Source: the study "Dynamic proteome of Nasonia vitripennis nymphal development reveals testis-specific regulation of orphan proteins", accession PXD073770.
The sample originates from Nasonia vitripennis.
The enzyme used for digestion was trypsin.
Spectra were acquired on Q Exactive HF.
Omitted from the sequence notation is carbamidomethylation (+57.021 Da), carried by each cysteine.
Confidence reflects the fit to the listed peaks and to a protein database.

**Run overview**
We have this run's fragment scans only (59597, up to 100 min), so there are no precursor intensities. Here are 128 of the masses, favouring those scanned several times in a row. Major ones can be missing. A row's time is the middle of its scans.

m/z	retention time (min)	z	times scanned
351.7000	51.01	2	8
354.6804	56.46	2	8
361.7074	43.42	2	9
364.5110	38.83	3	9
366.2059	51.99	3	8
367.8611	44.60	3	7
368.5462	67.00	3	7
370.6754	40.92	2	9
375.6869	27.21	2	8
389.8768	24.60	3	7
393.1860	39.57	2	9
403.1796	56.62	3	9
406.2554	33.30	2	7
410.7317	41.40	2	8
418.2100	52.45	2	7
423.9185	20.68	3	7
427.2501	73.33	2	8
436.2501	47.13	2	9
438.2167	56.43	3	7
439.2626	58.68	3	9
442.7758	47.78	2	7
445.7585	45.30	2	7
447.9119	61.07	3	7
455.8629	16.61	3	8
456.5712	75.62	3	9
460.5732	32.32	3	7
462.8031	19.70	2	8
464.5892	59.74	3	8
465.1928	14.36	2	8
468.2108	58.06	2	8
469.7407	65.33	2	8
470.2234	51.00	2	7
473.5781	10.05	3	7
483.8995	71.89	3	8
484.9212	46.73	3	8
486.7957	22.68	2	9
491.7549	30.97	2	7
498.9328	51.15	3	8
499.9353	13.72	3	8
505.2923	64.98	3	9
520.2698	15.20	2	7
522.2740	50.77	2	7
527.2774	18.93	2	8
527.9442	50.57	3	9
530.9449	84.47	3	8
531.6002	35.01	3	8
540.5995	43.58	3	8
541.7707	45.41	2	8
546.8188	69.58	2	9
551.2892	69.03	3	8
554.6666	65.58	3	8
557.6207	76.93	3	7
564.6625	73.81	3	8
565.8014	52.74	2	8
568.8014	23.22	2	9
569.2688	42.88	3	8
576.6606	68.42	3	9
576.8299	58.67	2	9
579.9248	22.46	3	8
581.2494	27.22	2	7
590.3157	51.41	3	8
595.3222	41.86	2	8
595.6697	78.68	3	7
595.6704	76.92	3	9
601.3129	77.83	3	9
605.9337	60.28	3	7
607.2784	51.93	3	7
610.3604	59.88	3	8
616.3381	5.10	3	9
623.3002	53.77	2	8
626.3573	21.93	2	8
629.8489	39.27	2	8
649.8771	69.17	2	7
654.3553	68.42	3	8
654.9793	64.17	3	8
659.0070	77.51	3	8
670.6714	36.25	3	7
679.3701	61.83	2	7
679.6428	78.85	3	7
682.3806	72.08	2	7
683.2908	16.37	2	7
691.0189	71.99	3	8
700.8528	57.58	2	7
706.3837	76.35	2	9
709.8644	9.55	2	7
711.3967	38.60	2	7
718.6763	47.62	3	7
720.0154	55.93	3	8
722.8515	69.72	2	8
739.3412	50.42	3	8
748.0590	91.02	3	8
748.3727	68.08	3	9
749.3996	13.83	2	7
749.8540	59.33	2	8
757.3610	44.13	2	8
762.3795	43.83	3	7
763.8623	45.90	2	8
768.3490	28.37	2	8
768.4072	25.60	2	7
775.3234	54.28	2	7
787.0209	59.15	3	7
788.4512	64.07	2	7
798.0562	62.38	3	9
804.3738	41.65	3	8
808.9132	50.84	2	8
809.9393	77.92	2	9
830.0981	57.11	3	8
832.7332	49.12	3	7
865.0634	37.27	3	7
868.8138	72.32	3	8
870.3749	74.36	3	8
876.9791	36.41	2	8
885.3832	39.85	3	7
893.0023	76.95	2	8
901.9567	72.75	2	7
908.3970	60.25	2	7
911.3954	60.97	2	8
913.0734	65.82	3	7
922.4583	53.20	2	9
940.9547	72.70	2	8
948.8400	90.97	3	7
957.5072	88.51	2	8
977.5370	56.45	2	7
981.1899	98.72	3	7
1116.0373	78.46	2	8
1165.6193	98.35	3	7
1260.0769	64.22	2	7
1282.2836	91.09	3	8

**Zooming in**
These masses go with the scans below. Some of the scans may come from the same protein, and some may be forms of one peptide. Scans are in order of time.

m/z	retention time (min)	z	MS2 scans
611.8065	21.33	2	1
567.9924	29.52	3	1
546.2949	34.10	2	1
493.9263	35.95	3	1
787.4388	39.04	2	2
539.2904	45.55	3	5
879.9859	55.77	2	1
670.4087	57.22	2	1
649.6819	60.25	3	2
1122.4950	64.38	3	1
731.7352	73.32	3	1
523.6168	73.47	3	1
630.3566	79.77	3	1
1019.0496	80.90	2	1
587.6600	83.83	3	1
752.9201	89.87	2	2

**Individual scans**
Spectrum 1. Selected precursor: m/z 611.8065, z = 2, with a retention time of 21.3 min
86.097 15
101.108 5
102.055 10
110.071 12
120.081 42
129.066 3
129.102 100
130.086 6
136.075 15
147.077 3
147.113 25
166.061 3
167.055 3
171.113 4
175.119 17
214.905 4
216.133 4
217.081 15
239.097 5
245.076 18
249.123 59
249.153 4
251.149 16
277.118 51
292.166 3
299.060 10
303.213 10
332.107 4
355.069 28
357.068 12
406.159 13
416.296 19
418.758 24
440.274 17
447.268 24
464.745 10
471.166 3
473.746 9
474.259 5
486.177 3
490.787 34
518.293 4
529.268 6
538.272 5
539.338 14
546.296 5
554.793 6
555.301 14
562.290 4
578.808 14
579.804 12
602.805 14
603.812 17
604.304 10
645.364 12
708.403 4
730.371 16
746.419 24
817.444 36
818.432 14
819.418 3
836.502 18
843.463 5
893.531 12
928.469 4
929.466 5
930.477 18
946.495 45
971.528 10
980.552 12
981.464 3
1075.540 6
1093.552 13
Top candidate: FEEATNDLRK 0.99
Source protein: STI1 domain-containing protein (100680118, A0A7M7HAW2)
Explained peaks: 86.10 = imm L/I, 101.11 = imm K, 102.06 = imm E, 120.08 = imm F, 129.10 = y1-H2O, 130.09 = y1-NH3, 147.11 = y1, 249.12 = a2, 277.12 = b2, 303.21 = y2, 406.16 = b3, 416.30 = y3, 464.75 = y8-H2O^2+, 473.75 = y8^2+, 529.27 = y9-H2O^2+, 538.27 = y9^2+, 602.81 = parent-H2O^2+, 645.36 = y5, 746.42 = y6, 817.44 = y7, 928.47 = y8-H2O, 929.47 = y8-NH3, 946.50 = y8, 1075.54 = y9

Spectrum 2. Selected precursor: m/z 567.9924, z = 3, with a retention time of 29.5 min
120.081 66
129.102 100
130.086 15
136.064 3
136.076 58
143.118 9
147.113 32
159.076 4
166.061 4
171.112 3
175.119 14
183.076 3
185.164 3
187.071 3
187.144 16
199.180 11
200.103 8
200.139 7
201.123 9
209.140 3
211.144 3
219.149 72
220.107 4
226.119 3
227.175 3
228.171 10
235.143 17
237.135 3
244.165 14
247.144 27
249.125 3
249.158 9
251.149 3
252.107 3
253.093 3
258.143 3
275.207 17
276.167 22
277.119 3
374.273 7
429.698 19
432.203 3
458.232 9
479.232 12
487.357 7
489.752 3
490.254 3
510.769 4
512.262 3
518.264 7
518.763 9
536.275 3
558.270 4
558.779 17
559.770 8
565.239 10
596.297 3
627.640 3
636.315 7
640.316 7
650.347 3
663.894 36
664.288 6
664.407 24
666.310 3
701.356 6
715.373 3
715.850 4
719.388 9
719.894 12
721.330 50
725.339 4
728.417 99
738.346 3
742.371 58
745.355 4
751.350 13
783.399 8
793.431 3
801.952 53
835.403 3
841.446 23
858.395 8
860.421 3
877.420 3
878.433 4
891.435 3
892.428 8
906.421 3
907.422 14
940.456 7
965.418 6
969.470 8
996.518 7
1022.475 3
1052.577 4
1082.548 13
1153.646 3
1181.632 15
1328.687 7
Top candidate: VFEGNRPTNSILVKK 0.99
Source protein: Glucose-6-phosphate isomerase (100115189, A0A7M6UW58)
Explained peaks: 120.08 = imm F, 129.10 = y1-H2O, 130.09 = y1-NH3, 147.11 = y1, 219.15 = a2, 247.14 = b2, 275.21 = y2, 374.27 = y3, 487.36 = y4, 663.89 = y12^2+, 719.89 = y13-NH3^2+, 728.42 = y13^2+, 793.43 = y14-NH3^2+, 801.95 = y14^2+, 1328.69 = b12

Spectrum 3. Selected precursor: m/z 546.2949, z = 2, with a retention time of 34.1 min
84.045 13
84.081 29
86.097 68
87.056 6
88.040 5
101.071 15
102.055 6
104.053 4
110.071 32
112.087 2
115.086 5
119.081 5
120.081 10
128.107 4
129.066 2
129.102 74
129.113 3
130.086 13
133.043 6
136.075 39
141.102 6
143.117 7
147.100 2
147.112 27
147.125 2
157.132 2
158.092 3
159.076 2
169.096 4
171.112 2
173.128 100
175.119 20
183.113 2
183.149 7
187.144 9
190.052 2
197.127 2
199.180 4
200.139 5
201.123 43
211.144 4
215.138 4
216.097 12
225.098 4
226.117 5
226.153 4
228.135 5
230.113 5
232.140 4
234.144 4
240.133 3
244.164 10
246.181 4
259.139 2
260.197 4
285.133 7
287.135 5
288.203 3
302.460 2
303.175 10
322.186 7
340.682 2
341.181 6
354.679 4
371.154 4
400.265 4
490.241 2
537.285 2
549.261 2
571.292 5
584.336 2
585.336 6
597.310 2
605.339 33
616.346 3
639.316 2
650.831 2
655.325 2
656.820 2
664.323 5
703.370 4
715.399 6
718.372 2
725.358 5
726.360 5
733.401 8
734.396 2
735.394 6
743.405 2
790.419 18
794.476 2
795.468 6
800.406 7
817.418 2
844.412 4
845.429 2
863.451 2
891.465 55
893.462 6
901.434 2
Top candidate: TVTGGAPLYGR 0.99
Source protein: dual-specificity kinase (100123054, A0A7M7M745)
Explained peaks: 86.10 = imm L/I, 101.07 = internal-GA-CO, 112.09 = imm R-NH3, 129.07 = internal-GA, 129.11 = imm R, 136.08 = imm Y, 141.10 = internal-AP-CO, 158.09 = y1-NH3, 159.08 = internal-TG, 169.10 = internal-AP, 173.13 = a2, 175.12 = y1, 183.11 = b2-H2O, 183.15 = internal-PL-CO, 201.12 = b2, 211.14 = internal-PL, 216.10 = internal-TGG, 226.12 = internal-GAP, 232.14 = y2, 287.14 = internal-TGGA, 303.18 = y5^2+, 341.18 = b4-H2O, 537.29 = parent-H2O^2+, 605.34 = y5, 733.40 = y7, 790.42 = y8, 891.47 = y9

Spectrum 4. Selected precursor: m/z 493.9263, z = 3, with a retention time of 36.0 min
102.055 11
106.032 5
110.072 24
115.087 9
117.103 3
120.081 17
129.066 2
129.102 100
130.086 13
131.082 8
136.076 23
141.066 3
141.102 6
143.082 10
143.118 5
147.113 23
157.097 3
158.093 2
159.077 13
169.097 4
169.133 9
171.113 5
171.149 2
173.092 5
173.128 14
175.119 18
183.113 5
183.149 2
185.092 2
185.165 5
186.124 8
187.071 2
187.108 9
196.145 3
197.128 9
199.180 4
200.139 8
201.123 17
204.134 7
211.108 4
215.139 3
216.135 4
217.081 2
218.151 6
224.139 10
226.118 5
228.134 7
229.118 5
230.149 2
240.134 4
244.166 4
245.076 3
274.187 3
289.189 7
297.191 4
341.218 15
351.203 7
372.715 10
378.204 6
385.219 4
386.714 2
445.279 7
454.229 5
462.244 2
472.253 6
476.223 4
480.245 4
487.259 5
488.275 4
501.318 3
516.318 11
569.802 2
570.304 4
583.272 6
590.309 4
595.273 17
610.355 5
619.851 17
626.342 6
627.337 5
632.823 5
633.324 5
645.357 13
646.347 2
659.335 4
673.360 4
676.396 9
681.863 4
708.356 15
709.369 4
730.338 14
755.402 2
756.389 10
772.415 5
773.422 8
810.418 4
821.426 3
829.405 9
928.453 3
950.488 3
Top candidate: SKGKEEILDEFGK 0.99
Source protein: RRM domain-containing protein (A0A7M7QUZ2)
Explained peaks: 102.06 = imm E, 120.08 = imm F, 129.10 = y1-H2O, 130.09 = y1-NH3, 147.11 = y1, 186.12 = y2-H2O, 187.11 = y2-NH3, 204.13 = y2, 216.14 = b2, 351.20 = y3, 378.20 = b7-NH3^2+, 386.71 = b7^2+, 480.25 = y4, 595.27 = y5, 632.82 = y11^2+, 633.32 = y11^2+ iso1, 659.34 = b6, 708.36 = y6, 772.42 = b7, 950.49 = y8

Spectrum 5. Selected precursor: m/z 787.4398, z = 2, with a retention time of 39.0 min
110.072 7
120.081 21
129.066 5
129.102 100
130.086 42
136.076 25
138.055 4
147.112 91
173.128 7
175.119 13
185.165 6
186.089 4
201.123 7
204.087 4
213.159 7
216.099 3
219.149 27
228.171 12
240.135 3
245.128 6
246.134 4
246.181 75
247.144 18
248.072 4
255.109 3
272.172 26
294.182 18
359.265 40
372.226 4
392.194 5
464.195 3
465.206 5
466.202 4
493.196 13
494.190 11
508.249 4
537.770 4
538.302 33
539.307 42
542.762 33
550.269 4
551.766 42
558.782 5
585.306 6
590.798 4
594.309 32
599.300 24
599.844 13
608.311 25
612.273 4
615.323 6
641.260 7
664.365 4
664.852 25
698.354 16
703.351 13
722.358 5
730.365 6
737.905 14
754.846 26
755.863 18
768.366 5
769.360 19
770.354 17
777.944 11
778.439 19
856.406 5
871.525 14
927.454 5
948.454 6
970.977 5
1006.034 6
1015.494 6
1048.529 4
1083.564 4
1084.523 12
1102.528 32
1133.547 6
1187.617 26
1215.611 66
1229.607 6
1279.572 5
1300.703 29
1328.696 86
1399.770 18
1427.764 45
Relative to scan 2, this peptide measures about 128.09 Da lighter. Shared peaks include that scan's b2, b12 and y1. Shifted by that mass, divided by the ion's charge: scan 2's y3 to 246.18 (y2 here), y4 to 359.27 (y3 here), y12^2+ to 599.84 (y11^2+ here), y13^2+ to 664.37 (y12^2+ here), y14^2+ to 737.91 (y13^2+ here).
Top candidate: VFEGNRPTNSILVK 0.99
Source protein: Glucose-6-phosphate isomerase (100115189, A0A7M6UW58)
Explained peaks: 120.08 = imm F, 129.10 = y1-H2O, 130.09 = y1-NH3, 147.11 = y1, 173.13 = internal-SI-CO, 185.17 = internal-LV-CO, 201.12 = internal-SI, 213.16 = internal-LV, 216.10 = internal-TN, 219.15 = a2, 228.17 = y2-H2O, 246.18 = y2, 247.14 = b2, 359.27 = y3, 392.19 = b7-NH3^2+, 508.25 = b9^2+, 542.76 = b10-H2O^2+, 551.77 = b10^2+, 599.30 = b11-H2O^2+, 599.84 = y11^2+, 608.31 = b11^2+, 664.37 = y12^2+, 664.85 = b12^2+, 703.35 = b6, 737.91 = y13^2+, 778.44 = parent-H2O^2+, 871.53 = y8, 1015.49 = b9, 1084.52 = b10-H2O, 1102.53 = b10, 1187.62 = a11, 1215.61 = b11, 1300.70 = a12, 1328.70 = b12, 1399.77 = a13, 1427.76 = b13

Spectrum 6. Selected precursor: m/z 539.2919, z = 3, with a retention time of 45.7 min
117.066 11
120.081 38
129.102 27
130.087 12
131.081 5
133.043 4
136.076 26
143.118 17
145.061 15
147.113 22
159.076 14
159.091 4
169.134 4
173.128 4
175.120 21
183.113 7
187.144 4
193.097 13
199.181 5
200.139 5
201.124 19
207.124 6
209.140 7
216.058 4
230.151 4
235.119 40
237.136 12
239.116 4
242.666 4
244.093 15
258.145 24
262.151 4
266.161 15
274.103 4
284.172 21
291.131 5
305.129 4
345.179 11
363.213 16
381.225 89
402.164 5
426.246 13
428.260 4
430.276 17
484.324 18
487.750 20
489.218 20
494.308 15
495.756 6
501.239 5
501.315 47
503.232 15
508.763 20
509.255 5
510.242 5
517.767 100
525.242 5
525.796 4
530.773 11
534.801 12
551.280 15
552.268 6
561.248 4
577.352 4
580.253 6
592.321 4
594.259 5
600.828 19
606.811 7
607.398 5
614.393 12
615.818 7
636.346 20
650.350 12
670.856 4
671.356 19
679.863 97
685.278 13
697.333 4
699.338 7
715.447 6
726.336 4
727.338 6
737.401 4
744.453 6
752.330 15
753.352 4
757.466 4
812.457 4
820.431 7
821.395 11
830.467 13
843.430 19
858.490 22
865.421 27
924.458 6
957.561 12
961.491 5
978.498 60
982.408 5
Top candidate: SGISADQVNHLLPHK 0.99
Source protein: Glucose-6-phosphate isomerase (100115189, A0A7M6UW58)
Explained peaks: 117.07 = a2, 129.10 = y1-H2O, 130.09 = y1-NH3, 145.06 = b2, 147.11 = y1, 230.15 = a3, 258.15 = b3, 266.16 = y2-H2O, 274.10 = internal-SAD, 284.17 = y2, 345.18 = b4, 363.21 = y3-H2O, 381.23 = y3, 402.16 = internal-SADQ, 494.31 = y4, 534.80 = y9-NH3^2+, 592.32 = y10-NH3^2+, 600.83 = y10^2+, 607.40 = y5, 636.35 = y11^2+, 670.86 = y12-H2O^2+, 671.36 = y12-NH3^2+, 679.86 = y12^2+, 744.45 = y6, 858.49 = y7, 957.56 = y8

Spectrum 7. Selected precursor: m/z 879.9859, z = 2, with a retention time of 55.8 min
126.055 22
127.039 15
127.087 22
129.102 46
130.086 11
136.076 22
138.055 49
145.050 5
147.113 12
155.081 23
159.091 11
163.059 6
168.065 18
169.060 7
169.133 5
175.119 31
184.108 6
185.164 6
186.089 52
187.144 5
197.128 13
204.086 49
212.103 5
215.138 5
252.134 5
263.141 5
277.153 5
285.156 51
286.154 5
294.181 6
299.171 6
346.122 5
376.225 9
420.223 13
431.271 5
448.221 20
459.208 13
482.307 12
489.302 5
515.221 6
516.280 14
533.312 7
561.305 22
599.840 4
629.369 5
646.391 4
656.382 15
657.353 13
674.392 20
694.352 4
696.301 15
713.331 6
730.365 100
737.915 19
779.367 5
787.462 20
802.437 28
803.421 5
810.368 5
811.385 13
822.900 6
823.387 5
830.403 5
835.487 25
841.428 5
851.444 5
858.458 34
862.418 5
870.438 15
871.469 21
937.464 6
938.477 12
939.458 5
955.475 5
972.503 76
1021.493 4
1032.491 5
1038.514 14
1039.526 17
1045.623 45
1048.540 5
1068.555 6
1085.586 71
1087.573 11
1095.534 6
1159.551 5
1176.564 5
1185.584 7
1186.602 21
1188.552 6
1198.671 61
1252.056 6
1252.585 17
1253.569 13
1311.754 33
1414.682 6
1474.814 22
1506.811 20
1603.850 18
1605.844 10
Top candidate: GQVYLLLNKPNACIR 0.99
Source protein: STI1 domain-containing protein (100680118, A0A7M7HAW2)
Explained peaks: 136.08 = imm Y, 169.06 = b2-NH3, 175.12 = y1, 184.11 = internal-PN-CO, 186.09 = b2, 212.10 = internal-PN, 263.14 = internal-VY, 277.15 = internal-YL, 285.16 = b3, 376.23 = internal-VYL, 420.22 = a4, 448.22 = b4, 533.31 = a5, 561.31 = b5, 599.84 = y10^2+, 646.39 = a6, 656.38 = b12^2+, 657.35 = b6-NH3, 674.39 = b6, 713.33 = y6-NH3, 730.37 = y6, 737.92 = y12^2+, 787.46 = b7, 841.43 = y7-NH3, 858.46 = y7, 871.47 = parent-NH3^2+, 955.48 = y8-NH3, 972.50 = y8, 1068.56 = y9-NH3, 1085.59 = y9, 1198.67 = y10, 1311.75 = b12, 1474.81 = y12

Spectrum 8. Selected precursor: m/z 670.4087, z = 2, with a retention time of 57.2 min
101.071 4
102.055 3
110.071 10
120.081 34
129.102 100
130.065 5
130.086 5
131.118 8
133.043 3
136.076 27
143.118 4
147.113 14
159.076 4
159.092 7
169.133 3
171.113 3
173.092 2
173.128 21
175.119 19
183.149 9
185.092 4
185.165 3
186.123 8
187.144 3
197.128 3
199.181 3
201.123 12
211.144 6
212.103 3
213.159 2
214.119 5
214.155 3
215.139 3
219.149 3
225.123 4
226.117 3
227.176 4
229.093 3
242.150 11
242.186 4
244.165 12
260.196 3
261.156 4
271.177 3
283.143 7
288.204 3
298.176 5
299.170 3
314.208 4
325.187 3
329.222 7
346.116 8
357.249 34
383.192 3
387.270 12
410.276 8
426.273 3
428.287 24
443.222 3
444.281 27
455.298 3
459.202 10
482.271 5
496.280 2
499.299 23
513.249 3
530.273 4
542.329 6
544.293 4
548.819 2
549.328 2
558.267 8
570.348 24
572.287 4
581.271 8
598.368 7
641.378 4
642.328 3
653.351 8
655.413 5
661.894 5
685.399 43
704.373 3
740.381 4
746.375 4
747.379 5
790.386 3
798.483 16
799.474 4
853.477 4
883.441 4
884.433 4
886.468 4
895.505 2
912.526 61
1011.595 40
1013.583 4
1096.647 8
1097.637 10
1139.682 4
Top candidate: SLKVNISVPNLR 0.99
Source protein: RRM domain-containing protein (A0A7M7QUZ2)
Explained peaks: 173.13 = a2, 175.12 = y1, 201.12 = b2, 271.18 = y2-NH3, 288.20 = y2, 325.19 = internal-PNL, 329.22 = b3, 410.28 = b4-H2O, 428.29 = b4, 455.30 = internal-LKVN, 482.27 = y4-NH3, 499.30 = y4, 542.33 = b5, 570.35 = y10^2+, 598.37 = y5, 655.41 = b6, 661.89 = parent-NH3^2+, 685.40 = y6, 798.48 = y7, 895.51 = y8-NH3, 912.53 = y8, 1011.60 = y9, 1139.68 = y10

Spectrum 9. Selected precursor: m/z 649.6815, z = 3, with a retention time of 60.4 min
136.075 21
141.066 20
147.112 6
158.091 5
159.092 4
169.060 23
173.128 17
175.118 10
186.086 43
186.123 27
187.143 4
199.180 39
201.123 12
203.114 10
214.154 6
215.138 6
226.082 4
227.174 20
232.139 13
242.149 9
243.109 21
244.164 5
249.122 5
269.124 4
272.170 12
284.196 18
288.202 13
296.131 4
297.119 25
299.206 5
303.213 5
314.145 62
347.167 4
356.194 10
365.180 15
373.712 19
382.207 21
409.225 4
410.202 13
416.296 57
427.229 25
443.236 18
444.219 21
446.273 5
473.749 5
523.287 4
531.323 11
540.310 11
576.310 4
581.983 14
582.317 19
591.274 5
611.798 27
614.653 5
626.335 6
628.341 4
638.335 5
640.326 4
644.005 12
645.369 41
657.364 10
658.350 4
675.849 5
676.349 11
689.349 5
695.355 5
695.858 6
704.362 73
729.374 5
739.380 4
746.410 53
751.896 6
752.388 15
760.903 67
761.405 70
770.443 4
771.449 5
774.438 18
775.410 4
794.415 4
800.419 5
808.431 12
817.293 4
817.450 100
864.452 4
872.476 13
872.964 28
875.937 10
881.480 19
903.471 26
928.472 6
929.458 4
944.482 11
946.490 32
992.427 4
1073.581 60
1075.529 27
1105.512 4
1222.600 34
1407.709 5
Against scan 1, the neutral mass is about 724.42 Da heavier. Recurring here: that scan's y2, y3, y5, y6, y7, y8, y8^2+ and y9.
Top candidate: ANQLLGKFEEATNDLRK 0.99
Source protein: STI1 domain-containing protein (100680118, A0A7M7HAW2)
Explained peaks: 147.11 = y1, 158.09 = a2, 169.06 = b2-NH3, 186.09 = b2, 186.12 = internal-GK, 199.18 = internal-LL-CO, 214.15 = internal-QL-CO, 227.17 = internal-LL, 242.15 = internal-QL, 243.11 = internal-NQ, 284.20 = internal-LLG, 296.13 = b3-H2O, 297.12 = b3-NH3, 299.21 = internal-LGK, 303.21 = y2, 314.15 = b3, 356.19 = internal-NQL, 373.71 = y6^2+, 409.23 = y7^2+, 410.20 = b4-NH3, 416.30 = y3, 427.23 = b4, 446.27 = internal-LGKF, 473.75 = y8^2+, 523.29 = b5-NH3, 531.32 = y4, 540.31 = b5, 611.80 = y10^2+, 628.34 = y5-NH3, 644.01 = parent-NH3^3+, 645.37 = y5, 675.85 = y11^2+, 695.36 = y12-H2O^2+, 695.86 = y12-NH3^2+, 704.36 = y12^2+, 746.41 = y6, 751.90 = y13-H2O^2+, 752.39 = y13-NH3^2+, 760.90 = y13^2+, 761.41 = y13^2+ iso1, 800.42 = y7-NH3, 808.43 = y14-H2O^2+, 817.45 = y7, 872.48 = y15-H2O^2+, 872.96 = y15-NH3^2+, 881.48 = y15^2+, 928.47 = y8-H2O, 929.46 = y8-NH3, 946.49 = y8, 1075.53 = y9, 1222.60 = y10, 1407.71 = y12

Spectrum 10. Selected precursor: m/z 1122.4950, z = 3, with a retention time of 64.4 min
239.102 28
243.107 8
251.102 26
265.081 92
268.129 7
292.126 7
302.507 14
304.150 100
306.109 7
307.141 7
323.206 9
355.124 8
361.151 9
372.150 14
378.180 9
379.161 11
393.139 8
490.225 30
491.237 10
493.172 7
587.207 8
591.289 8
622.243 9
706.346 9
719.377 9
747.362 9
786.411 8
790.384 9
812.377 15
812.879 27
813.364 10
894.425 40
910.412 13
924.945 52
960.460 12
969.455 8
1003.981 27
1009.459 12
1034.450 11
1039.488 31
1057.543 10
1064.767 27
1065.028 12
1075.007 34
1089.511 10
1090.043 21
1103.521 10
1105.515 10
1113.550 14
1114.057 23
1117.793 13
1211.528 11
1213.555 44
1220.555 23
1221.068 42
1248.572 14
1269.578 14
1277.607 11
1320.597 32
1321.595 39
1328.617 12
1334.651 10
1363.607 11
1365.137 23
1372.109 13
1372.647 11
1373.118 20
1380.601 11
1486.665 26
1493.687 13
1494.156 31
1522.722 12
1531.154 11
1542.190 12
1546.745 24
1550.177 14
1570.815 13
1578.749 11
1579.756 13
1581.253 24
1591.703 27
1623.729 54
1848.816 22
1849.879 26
Top candidate: no confident match

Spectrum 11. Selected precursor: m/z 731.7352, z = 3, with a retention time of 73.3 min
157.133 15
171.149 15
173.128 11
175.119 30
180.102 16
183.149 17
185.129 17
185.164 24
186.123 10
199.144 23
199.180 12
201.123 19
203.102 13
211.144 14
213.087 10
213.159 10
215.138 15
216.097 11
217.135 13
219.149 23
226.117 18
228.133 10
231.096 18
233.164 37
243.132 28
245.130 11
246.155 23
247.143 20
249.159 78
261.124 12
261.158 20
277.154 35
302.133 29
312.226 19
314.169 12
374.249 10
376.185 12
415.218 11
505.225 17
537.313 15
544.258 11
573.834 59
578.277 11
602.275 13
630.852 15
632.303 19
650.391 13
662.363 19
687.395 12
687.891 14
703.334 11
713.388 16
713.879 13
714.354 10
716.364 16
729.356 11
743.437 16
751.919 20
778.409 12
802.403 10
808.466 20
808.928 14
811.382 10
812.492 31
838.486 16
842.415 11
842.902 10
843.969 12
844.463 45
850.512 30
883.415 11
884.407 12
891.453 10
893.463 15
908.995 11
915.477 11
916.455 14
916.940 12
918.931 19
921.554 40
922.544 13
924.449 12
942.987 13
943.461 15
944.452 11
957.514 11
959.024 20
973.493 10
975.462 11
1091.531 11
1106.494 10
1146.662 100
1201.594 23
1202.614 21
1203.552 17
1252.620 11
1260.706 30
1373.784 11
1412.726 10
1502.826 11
Top candidate: LYTEAIELNPQASLLYAKR 0.99
Source protein: STI1 domain-containing protein (100680118, A0A7M7HAW2)
Explained peaks: 175.12 = y1, 249.16 = a2, 277.15 = b2, 302.13 = internal-TEA, 314.17 = internal-EAI, 374.25 = y3, 415.22 = internal-TEAI, 537.31 = y4, 573.83 = y10^2+, 578.28 = b5, 630.85 = y11^2+, 650.39 = y5, 687.40 = y12^2+, 687.89 = y12^2+ iso1, 751.92 = y13^2+, 802.40 = b7-H2O, 808.47 = y14^2+, 843.97 = y15^2+, 850.51 = y7, 915.48 = b8-H2O, 921.55 = y8, 959.02 = y17^2+, 1146.66 = y10, 1260.71 = y11, 1373.78 = y12, 1502.83 = y13

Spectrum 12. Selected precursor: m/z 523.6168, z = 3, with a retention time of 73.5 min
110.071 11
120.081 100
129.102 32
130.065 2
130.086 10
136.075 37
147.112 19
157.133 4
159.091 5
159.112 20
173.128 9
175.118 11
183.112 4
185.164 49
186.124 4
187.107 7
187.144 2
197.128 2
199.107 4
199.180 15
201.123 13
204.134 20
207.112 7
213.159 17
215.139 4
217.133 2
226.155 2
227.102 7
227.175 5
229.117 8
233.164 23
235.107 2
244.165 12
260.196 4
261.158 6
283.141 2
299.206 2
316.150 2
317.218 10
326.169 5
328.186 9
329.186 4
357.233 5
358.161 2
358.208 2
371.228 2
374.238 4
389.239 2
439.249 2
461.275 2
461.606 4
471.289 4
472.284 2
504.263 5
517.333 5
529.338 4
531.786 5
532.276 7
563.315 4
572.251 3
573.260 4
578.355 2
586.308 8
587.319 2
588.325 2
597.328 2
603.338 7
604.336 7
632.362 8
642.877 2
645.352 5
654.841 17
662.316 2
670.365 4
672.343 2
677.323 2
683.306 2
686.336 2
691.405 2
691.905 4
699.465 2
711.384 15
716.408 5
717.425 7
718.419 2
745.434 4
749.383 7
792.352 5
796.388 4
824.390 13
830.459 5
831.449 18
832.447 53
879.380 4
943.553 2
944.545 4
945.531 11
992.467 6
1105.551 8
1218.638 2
Top candidate: FLDRYEIDSLIGK 0.99
Source protein: dual-specificity kinase (100123054, A0A7M7M745)
Explained peaks: 120.08 = imm F, 129.10 = y1-H2O, 130.09 = y1-NH3, 136.08 = imm Y, 147.11 = y1, 159.11 = y3^2+, 186.12 = y2-H2O, 187.11 = y2-NH3, 204.13 = y2, 233.16 = a2, 261.16 = b2, 299.21 = y3-H2O, 316.15 = internal-IDS, 317.22 = y3, 358.16 = internal-EID, 371.23 = internal-SLIG, 517.33 = y5, 588.33 = y10-H2O^2+, 597.33 = y10^2+, 632.36 = y6, 654.84 = y11^2+, 711.38 = y12^2+, 824.39 = b6
Further peaks fit a co-eluting peptide: VLDIVDELK [z=2] - 213.16 = b2, 260.20 = y2, 328.19 = b3, 389.24 = y3, 504.26 = y4, 831.45 = y7

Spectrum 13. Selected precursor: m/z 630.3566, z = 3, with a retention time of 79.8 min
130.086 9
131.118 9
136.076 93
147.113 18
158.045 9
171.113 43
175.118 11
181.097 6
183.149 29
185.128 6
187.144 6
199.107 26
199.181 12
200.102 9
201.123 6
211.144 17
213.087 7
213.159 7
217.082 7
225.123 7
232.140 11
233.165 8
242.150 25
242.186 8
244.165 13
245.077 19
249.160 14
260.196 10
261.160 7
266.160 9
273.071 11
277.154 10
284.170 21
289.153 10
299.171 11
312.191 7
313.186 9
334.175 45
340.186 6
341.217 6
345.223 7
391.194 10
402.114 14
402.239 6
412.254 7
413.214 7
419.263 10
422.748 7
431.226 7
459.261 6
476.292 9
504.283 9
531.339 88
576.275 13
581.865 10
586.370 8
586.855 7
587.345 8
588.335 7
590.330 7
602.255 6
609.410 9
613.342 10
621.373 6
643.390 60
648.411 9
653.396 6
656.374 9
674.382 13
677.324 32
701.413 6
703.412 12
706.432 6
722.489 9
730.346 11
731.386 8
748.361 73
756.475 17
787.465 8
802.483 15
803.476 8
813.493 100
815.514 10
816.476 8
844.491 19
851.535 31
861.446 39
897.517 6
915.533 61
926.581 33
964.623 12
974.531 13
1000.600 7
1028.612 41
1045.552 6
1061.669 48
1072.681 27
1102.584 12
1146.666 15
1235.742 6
Top candidate: KLSPFTLGALIATYEHK 0.99
Source protein: Glucose-6-phosphate isomerase (100115189, A0A7M6UW58)
Explained peaks: 130.09 = y1-NH3, 136.08 = imm Y, 147.11 = y1, 242.15 = internal-LGA, 242.19 = b2, 266.16 = y2-H2O, 284.17 = y2, 312.19 = b3-NH3, 413.21 = y3, 422.75 = b8^2+, 431.23 = y7^2+, 459.26 = internal-PFTL, 576.28 = y4, 656.37 = b6-H2O, 674.38 = b6, 677.32 = y5, 730.35 = y6-H2O, 748.36 = y6, 787.47 = b7, 844.49 = b8, 861.45 = y7, 897.52 = b9-H2O, 915.53 = b9, 974.53 = y8, 1028.61 = b10, 1045.55 = y9, 1102.58 = y10
Further peaks fit a co-eluting peptide: IGYLGIGQIIGR [z=2] - 171.11 = b2, 175.12 = y1, 232.14 = y2, 334.18 = b3, 345.22 = y3, 504.28 = b5, 586.37 = y5, 643.39 = y6, 756.48 = y7, 813.49 = y8, 926.58 = y9, 1146.67 = y11

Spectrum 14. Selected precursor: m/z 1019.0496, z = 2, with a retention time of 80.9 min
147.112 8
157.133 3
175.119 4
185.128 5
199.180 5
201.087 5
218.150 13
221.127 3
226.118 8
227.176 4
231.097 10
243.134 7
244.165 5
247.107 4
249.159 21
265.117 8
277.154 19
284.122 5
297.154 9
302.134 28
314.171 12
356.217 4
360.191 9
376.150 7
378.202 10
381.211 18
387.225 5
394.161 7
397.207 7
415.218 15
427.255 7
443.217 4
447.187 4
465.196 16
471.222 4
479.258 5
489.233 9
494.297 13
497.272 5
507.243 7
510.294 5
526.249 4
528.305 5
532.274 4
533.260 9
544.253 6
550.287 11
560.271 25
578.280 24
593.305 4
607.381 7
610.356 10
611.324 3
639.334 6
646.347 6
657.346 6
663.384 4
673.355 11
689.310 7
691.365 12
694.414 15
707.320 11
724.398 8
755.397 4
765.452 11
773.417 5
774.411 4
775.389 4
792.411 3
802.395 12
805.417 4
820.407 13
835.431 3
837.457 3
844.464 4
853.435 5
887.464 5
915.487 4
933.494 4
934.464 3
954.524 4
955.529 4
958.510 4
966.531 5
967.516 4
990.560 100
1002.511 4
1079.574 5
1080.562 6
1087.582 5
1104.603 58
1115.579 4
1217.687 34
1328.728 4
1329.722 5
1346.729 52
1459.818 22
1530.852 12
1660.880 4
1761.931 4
Compared with scan 11, this peptide measures about 156.10 Da lighter. Recurring here: scan 11's b2 and b5. Moved by the same mass: that scan's y3 to 218.15 (y2 here), y4 to 381.21 (y3 here), y5 to 494.30 (y4 here), y7 to 694.41 (y6 here), y8 to 765.45 (y7 here).
Top candidate: LYTEAIELNPQASLLYAK 0.99
Source protein: STI1 domain-containing protein (100680118, A0A7M7HAW2)
Explained peaks: 147.11 = y1, 157.13 = internal-AI-CO, 185.13 = internal-AI, 199.18 = internal-LL-CO, 201.09 = internal-EA, 218.15 = y2, 226.12 = internal-PQ, 227.18 = internal-LL, 231.10 = internal-TE, 243.13 = internal-IE, 247.11 = internal-YT-H2O, 249.16 = a2, 265.12 = internal-YT, 277.15 = b2, 284.12 = internal-TEA-H2O, 297.15 = internal-PQA, 302.13 = internal-TEA, 314.17 = internal-EAI, 356.22 = internal-IEL, 360.19 = b3-H2O, 376.15 = internal-YTE-H2O, 378.20 = b3, 381.21 = y3, 394.16 = internal-YTE, 415.22 = internal-TEAI, 427.26 = internal-AIEL, 443.22 = internal-EAIE, 465.20 = internal-YTEA, 489.23 = b4-H2O, 494.30 = y4, 497.27 = internal-PQASL, 507.24 = b4, 550.29 = a5, 560.27 = b5-H2O, 578.28 = b5, 607.38 = y5, 610.36 = internal-PQASLL, 673.36 = b6-H2O, 691.37 = b6, 694.41 = y6, 765.45 = y7, 792.41 = a7, 802.40 = b7-H2O, 820.41 = b7, 915.49 = b8-H2O, 933.49 = b8, 990.56 = y9, 1087.58 = y10-NH3, 1104.60 = y10, 1217.69 = y11, 1328.73 = y12-H2O, 1329.72 = y12-H2O iso1, 1346.73 = y12, 1459.82 = y13, 1530.85 = y14

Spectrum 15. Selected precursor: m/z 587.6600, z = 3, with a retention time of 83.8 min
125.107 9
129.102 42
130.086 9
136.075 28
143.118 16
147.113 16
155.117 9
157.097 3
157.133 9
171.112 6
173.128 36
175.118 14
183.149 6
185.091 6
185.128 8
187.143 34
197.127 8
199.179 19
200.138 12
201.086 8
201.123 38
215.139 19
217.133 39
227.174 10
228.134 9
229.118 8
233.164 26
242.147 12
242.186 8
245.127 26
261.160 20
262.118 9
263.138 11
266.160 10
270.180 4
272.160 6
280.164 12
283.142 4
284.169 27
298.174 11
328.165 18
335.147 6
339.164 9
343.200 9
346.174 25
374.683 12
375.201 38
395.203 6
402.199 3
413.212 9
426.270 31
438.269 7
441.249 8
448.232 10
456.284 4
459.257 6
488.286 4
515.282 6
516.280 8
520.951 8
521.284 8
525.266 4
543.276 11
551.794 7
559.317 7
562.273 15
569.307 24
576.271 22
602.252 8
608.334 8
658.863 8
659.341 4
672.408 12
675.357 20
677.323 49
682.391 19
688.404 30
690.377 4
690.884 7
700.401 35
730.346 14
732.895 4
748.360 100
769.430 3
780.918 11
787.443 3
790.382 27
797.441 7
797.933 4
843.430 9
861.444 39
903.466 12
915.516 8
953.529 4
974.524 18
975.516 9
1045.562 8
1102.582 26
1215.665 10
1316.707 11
Compared with scan 13, the neutral mass is about 128.09 Da lighter. Shared peaks include that scan's y3, y4, y5, y6, y7, y8, y9 and y10.
Top candidate: LSPFTLGALIATYEHK 0.99
Source protein: Glucose-6-phosphate isomerase (100115189, A0A7M6UW58)
Explained peaks: 129.10 = y1-H2O, 130.09 = y1-NH3, 136.08 = imm Y, 147.11 = y1, 173.13 = a2, 201.12 = b2, 242.15 = internal-LGA, 266.16 = y2-H2O, 270.18 = a3, 272.16 = internal-TLG, 280.16 = b3-H2O, 284.17 = y2, 298.17 = b3, 328.17 = internal-PFT-H2O, 339.16 = y5^2+, 346.17 = internal-PFT, 374.68 = y6^2+, 395.20 = y3-H2O, 413.21 = y3, 459.26 = internal-PFTL, 516.28 = internal-PFTLG, 520.95 = y14^3+, 521.28 = y14^3+ iso1, 543.28 = y10-NH3^2+, 551.79 = y10^2+, 576.27 = y4, 608.33 = y11^2+, 658.86 = y12^2+, 677.32 = y5, 730.35 = y6-H2O, 748.36 = y6, 769.43 = b8-H2O, 780.92 = y14^2+, 843.43 = y7-H2O, 861.44 = y7, 974.52 = y8, 1045.56 = y9, 1102.58 = y10, 1215.67 = y11, 1316.71 = y12
Further peaks fit a co-eluting peptide: TGDGVLIAEIDLNLCR [z=3] - 175.12 = y1, 335.15 = y2, 448.23 = y3, 562.27 = y4, 675.36 = y5, 790.38 = y6, 903.47 = y7

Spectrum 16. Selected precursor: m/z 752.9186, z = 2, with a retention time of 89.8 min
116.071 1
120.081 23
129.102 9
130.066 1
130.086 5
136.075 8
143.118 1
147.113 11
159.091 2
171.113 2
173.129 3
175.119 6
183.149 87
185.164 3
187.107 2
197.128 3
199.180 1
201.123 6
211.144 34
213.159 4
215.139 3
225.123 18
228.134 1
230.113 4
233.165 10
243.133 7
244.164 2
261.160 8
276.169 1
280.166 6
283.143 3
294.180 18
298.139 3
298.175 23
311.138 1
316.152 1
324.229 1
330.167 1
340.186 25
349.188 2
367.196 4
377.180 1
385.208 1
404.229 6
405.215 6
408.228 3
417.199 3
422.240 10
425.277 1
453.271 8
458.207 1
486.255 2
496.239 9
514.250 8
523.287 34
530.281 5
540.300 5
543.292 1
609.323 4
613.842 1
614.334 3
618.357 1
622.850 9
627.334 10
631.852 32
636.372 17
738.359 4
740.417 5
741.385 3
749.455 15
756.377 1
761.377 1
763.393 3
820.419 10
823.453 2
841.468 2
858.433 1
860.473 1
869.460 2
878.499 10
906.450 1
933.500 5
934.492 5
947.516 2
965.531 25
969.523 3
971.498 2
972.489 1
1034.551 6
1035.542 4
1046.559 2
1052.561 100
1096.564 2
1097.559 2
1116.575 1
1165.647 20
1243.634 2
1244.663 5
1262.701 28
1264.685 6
Top candidate: [Acetyl]-SLPISSELLTQFK 0.99
Source protein: STI1 domain-containing protein (100680118, A0A7M7HAW2)
Explained peaks: 120.08 = imm F, 129.10 = y1-H2O, 130.09 = y1-NH3, 147.11 = y1, 173.13 = internal-IS-CO, 183.15 = internal-LP-CO, 201.12 = internal-IS, 211.14 = internal-LP, 215.14 = a2, 225.12 = b2-H2O, 230.11 = internal-TQ, 243.13 = b2, 276.17 = y2-H2O, 280.17 = internal-PIS-H2O, 294.18 = y2, 298.18 = internal-PIS, 324.23 = internal-LPI, 330.17 = internal-SEL, 340.19 = b3, 377.18 = internal-TQF, 385.21 = internal-PISS, 404.23 = y3-H2O, 405.22 = y3-NH3, 417.20 = internal-ISSE, 422.24 = y3, 425.28 = a4, 453.27 = b4, 514.25 = internal-PISSE, 523.29 = y4, 540.30 = b5, 609.32 = b6-H2O, 618.36 = y5-H2O, 622.85 = y11-H2O^2+, 627.33 = b6, 631.85 = y11^2+, 636.37 = y5, 738.36 = b7-H2O, 749.46 = y6, 756.38 = b7, 841.47 = a8, 869.46 = b8, 878.50 = y7, 947.52 = y8-H2O, 965.53 = y8, 1034.55 = y9-H2O, 1035.54 = y9-NH3, 1052.56 = y9, 1165.65 = y10, 1262.70 = y11
Further peaks fit a co-eluting peptide: LFFYLGPYQEVK [z=2] - 261.16 = b2, 408.23 = b3, 763.39 = y6, 820.42 = y7, 933.50 = y8, 1096.56 = y9, 1243.63 = y10

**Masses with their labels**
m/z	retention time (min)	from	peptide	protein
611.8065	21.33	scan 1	FEEATNDLRK	STI1 domain-containing protein (A0A7M7HAW2)
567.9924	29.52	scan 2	VFEGNRPTNSILVKK	Glucose-6-phosphate isomerase (A0A7M6UW58)
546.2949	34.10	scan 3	TVTGGAPLYGR	dual-specificity kinase (A0A7M7M745)
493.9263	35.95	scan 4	SKGKEEILDEFGK	RRM domain-containing protein (A0A7M7QUZ2)
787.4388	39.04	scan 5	VFEGNRPTNSILVK	Glucose-6-phosphate isomerase (A0A7M6UW58)
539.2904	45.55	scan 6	SGISADQVNHLLPHK	Glucose-6-phosphate isomerase (A0A7M6UW58)
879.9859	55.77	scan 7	GQVYLLLNKPNACIR	STI1 domain-containing protein (A0A7M7HAW2)
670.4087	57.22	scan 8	SLKVNISVPNLR	RRM domain-containing protein (A0A7M7QUZ2)
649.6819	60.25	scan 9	ANQLLGKFEEATNDLRK	STI1 domain-containing protein (A0A7M7HAW2)
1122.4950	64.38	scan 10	no label	-
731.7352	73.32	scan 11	LYTEAIELNPQASLLYAKR	STI1 domain-containing protein (A0A7M7HAW2)
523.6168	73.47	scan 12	FLDRYEIDSLIGK	dual-specificity kinase (A0A7M7M745)
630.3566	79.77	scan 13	KLSPFTLGALIATYEHK	Glucose-6-phosphate isomerase (A0A7M6UW58)
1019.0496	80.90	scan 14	LYTEAIELNPQASLLYAK	STI1 domain-containing protein (A0A7M7HAW2)
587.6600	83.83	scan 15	LSPFTLGALIATYEHK	Glucose-6-phosphate isomerase (A0A7M6UW58)
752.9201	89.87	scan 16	[Acetyl]-SLPISSELLTQFK	STI1 domain-containing protein (A0A7M7HAW2)

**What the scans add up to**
- Scans 1, 7, 9, 11, 14 and 16: 6 peptides of STI1 domain-containing protein (100680118, A0A7M7HAW2). These scans cover residues 9-21, 145-178 and 200-216 of its 361 residues.
- Scans 2, 5, 6, 13 and 15: 5 peptides of Glucose-6-phosphate isomerase (100115189, A0A7M6UW58). These scans cover residues 455-500 of its 557 residues.
- Scans 3 and 12: 2 peptides of dual-specificity kinase (100123054, A0A7M7M745). These scans cover residues 61-71 and 184-196 of its 706 residues.
- Scans 4 and 8: 2 peptides of RRM domain-containing protein (A0A7M7QUZ2). These scans cover residues 309-320 and 329-341 of its 652 residues.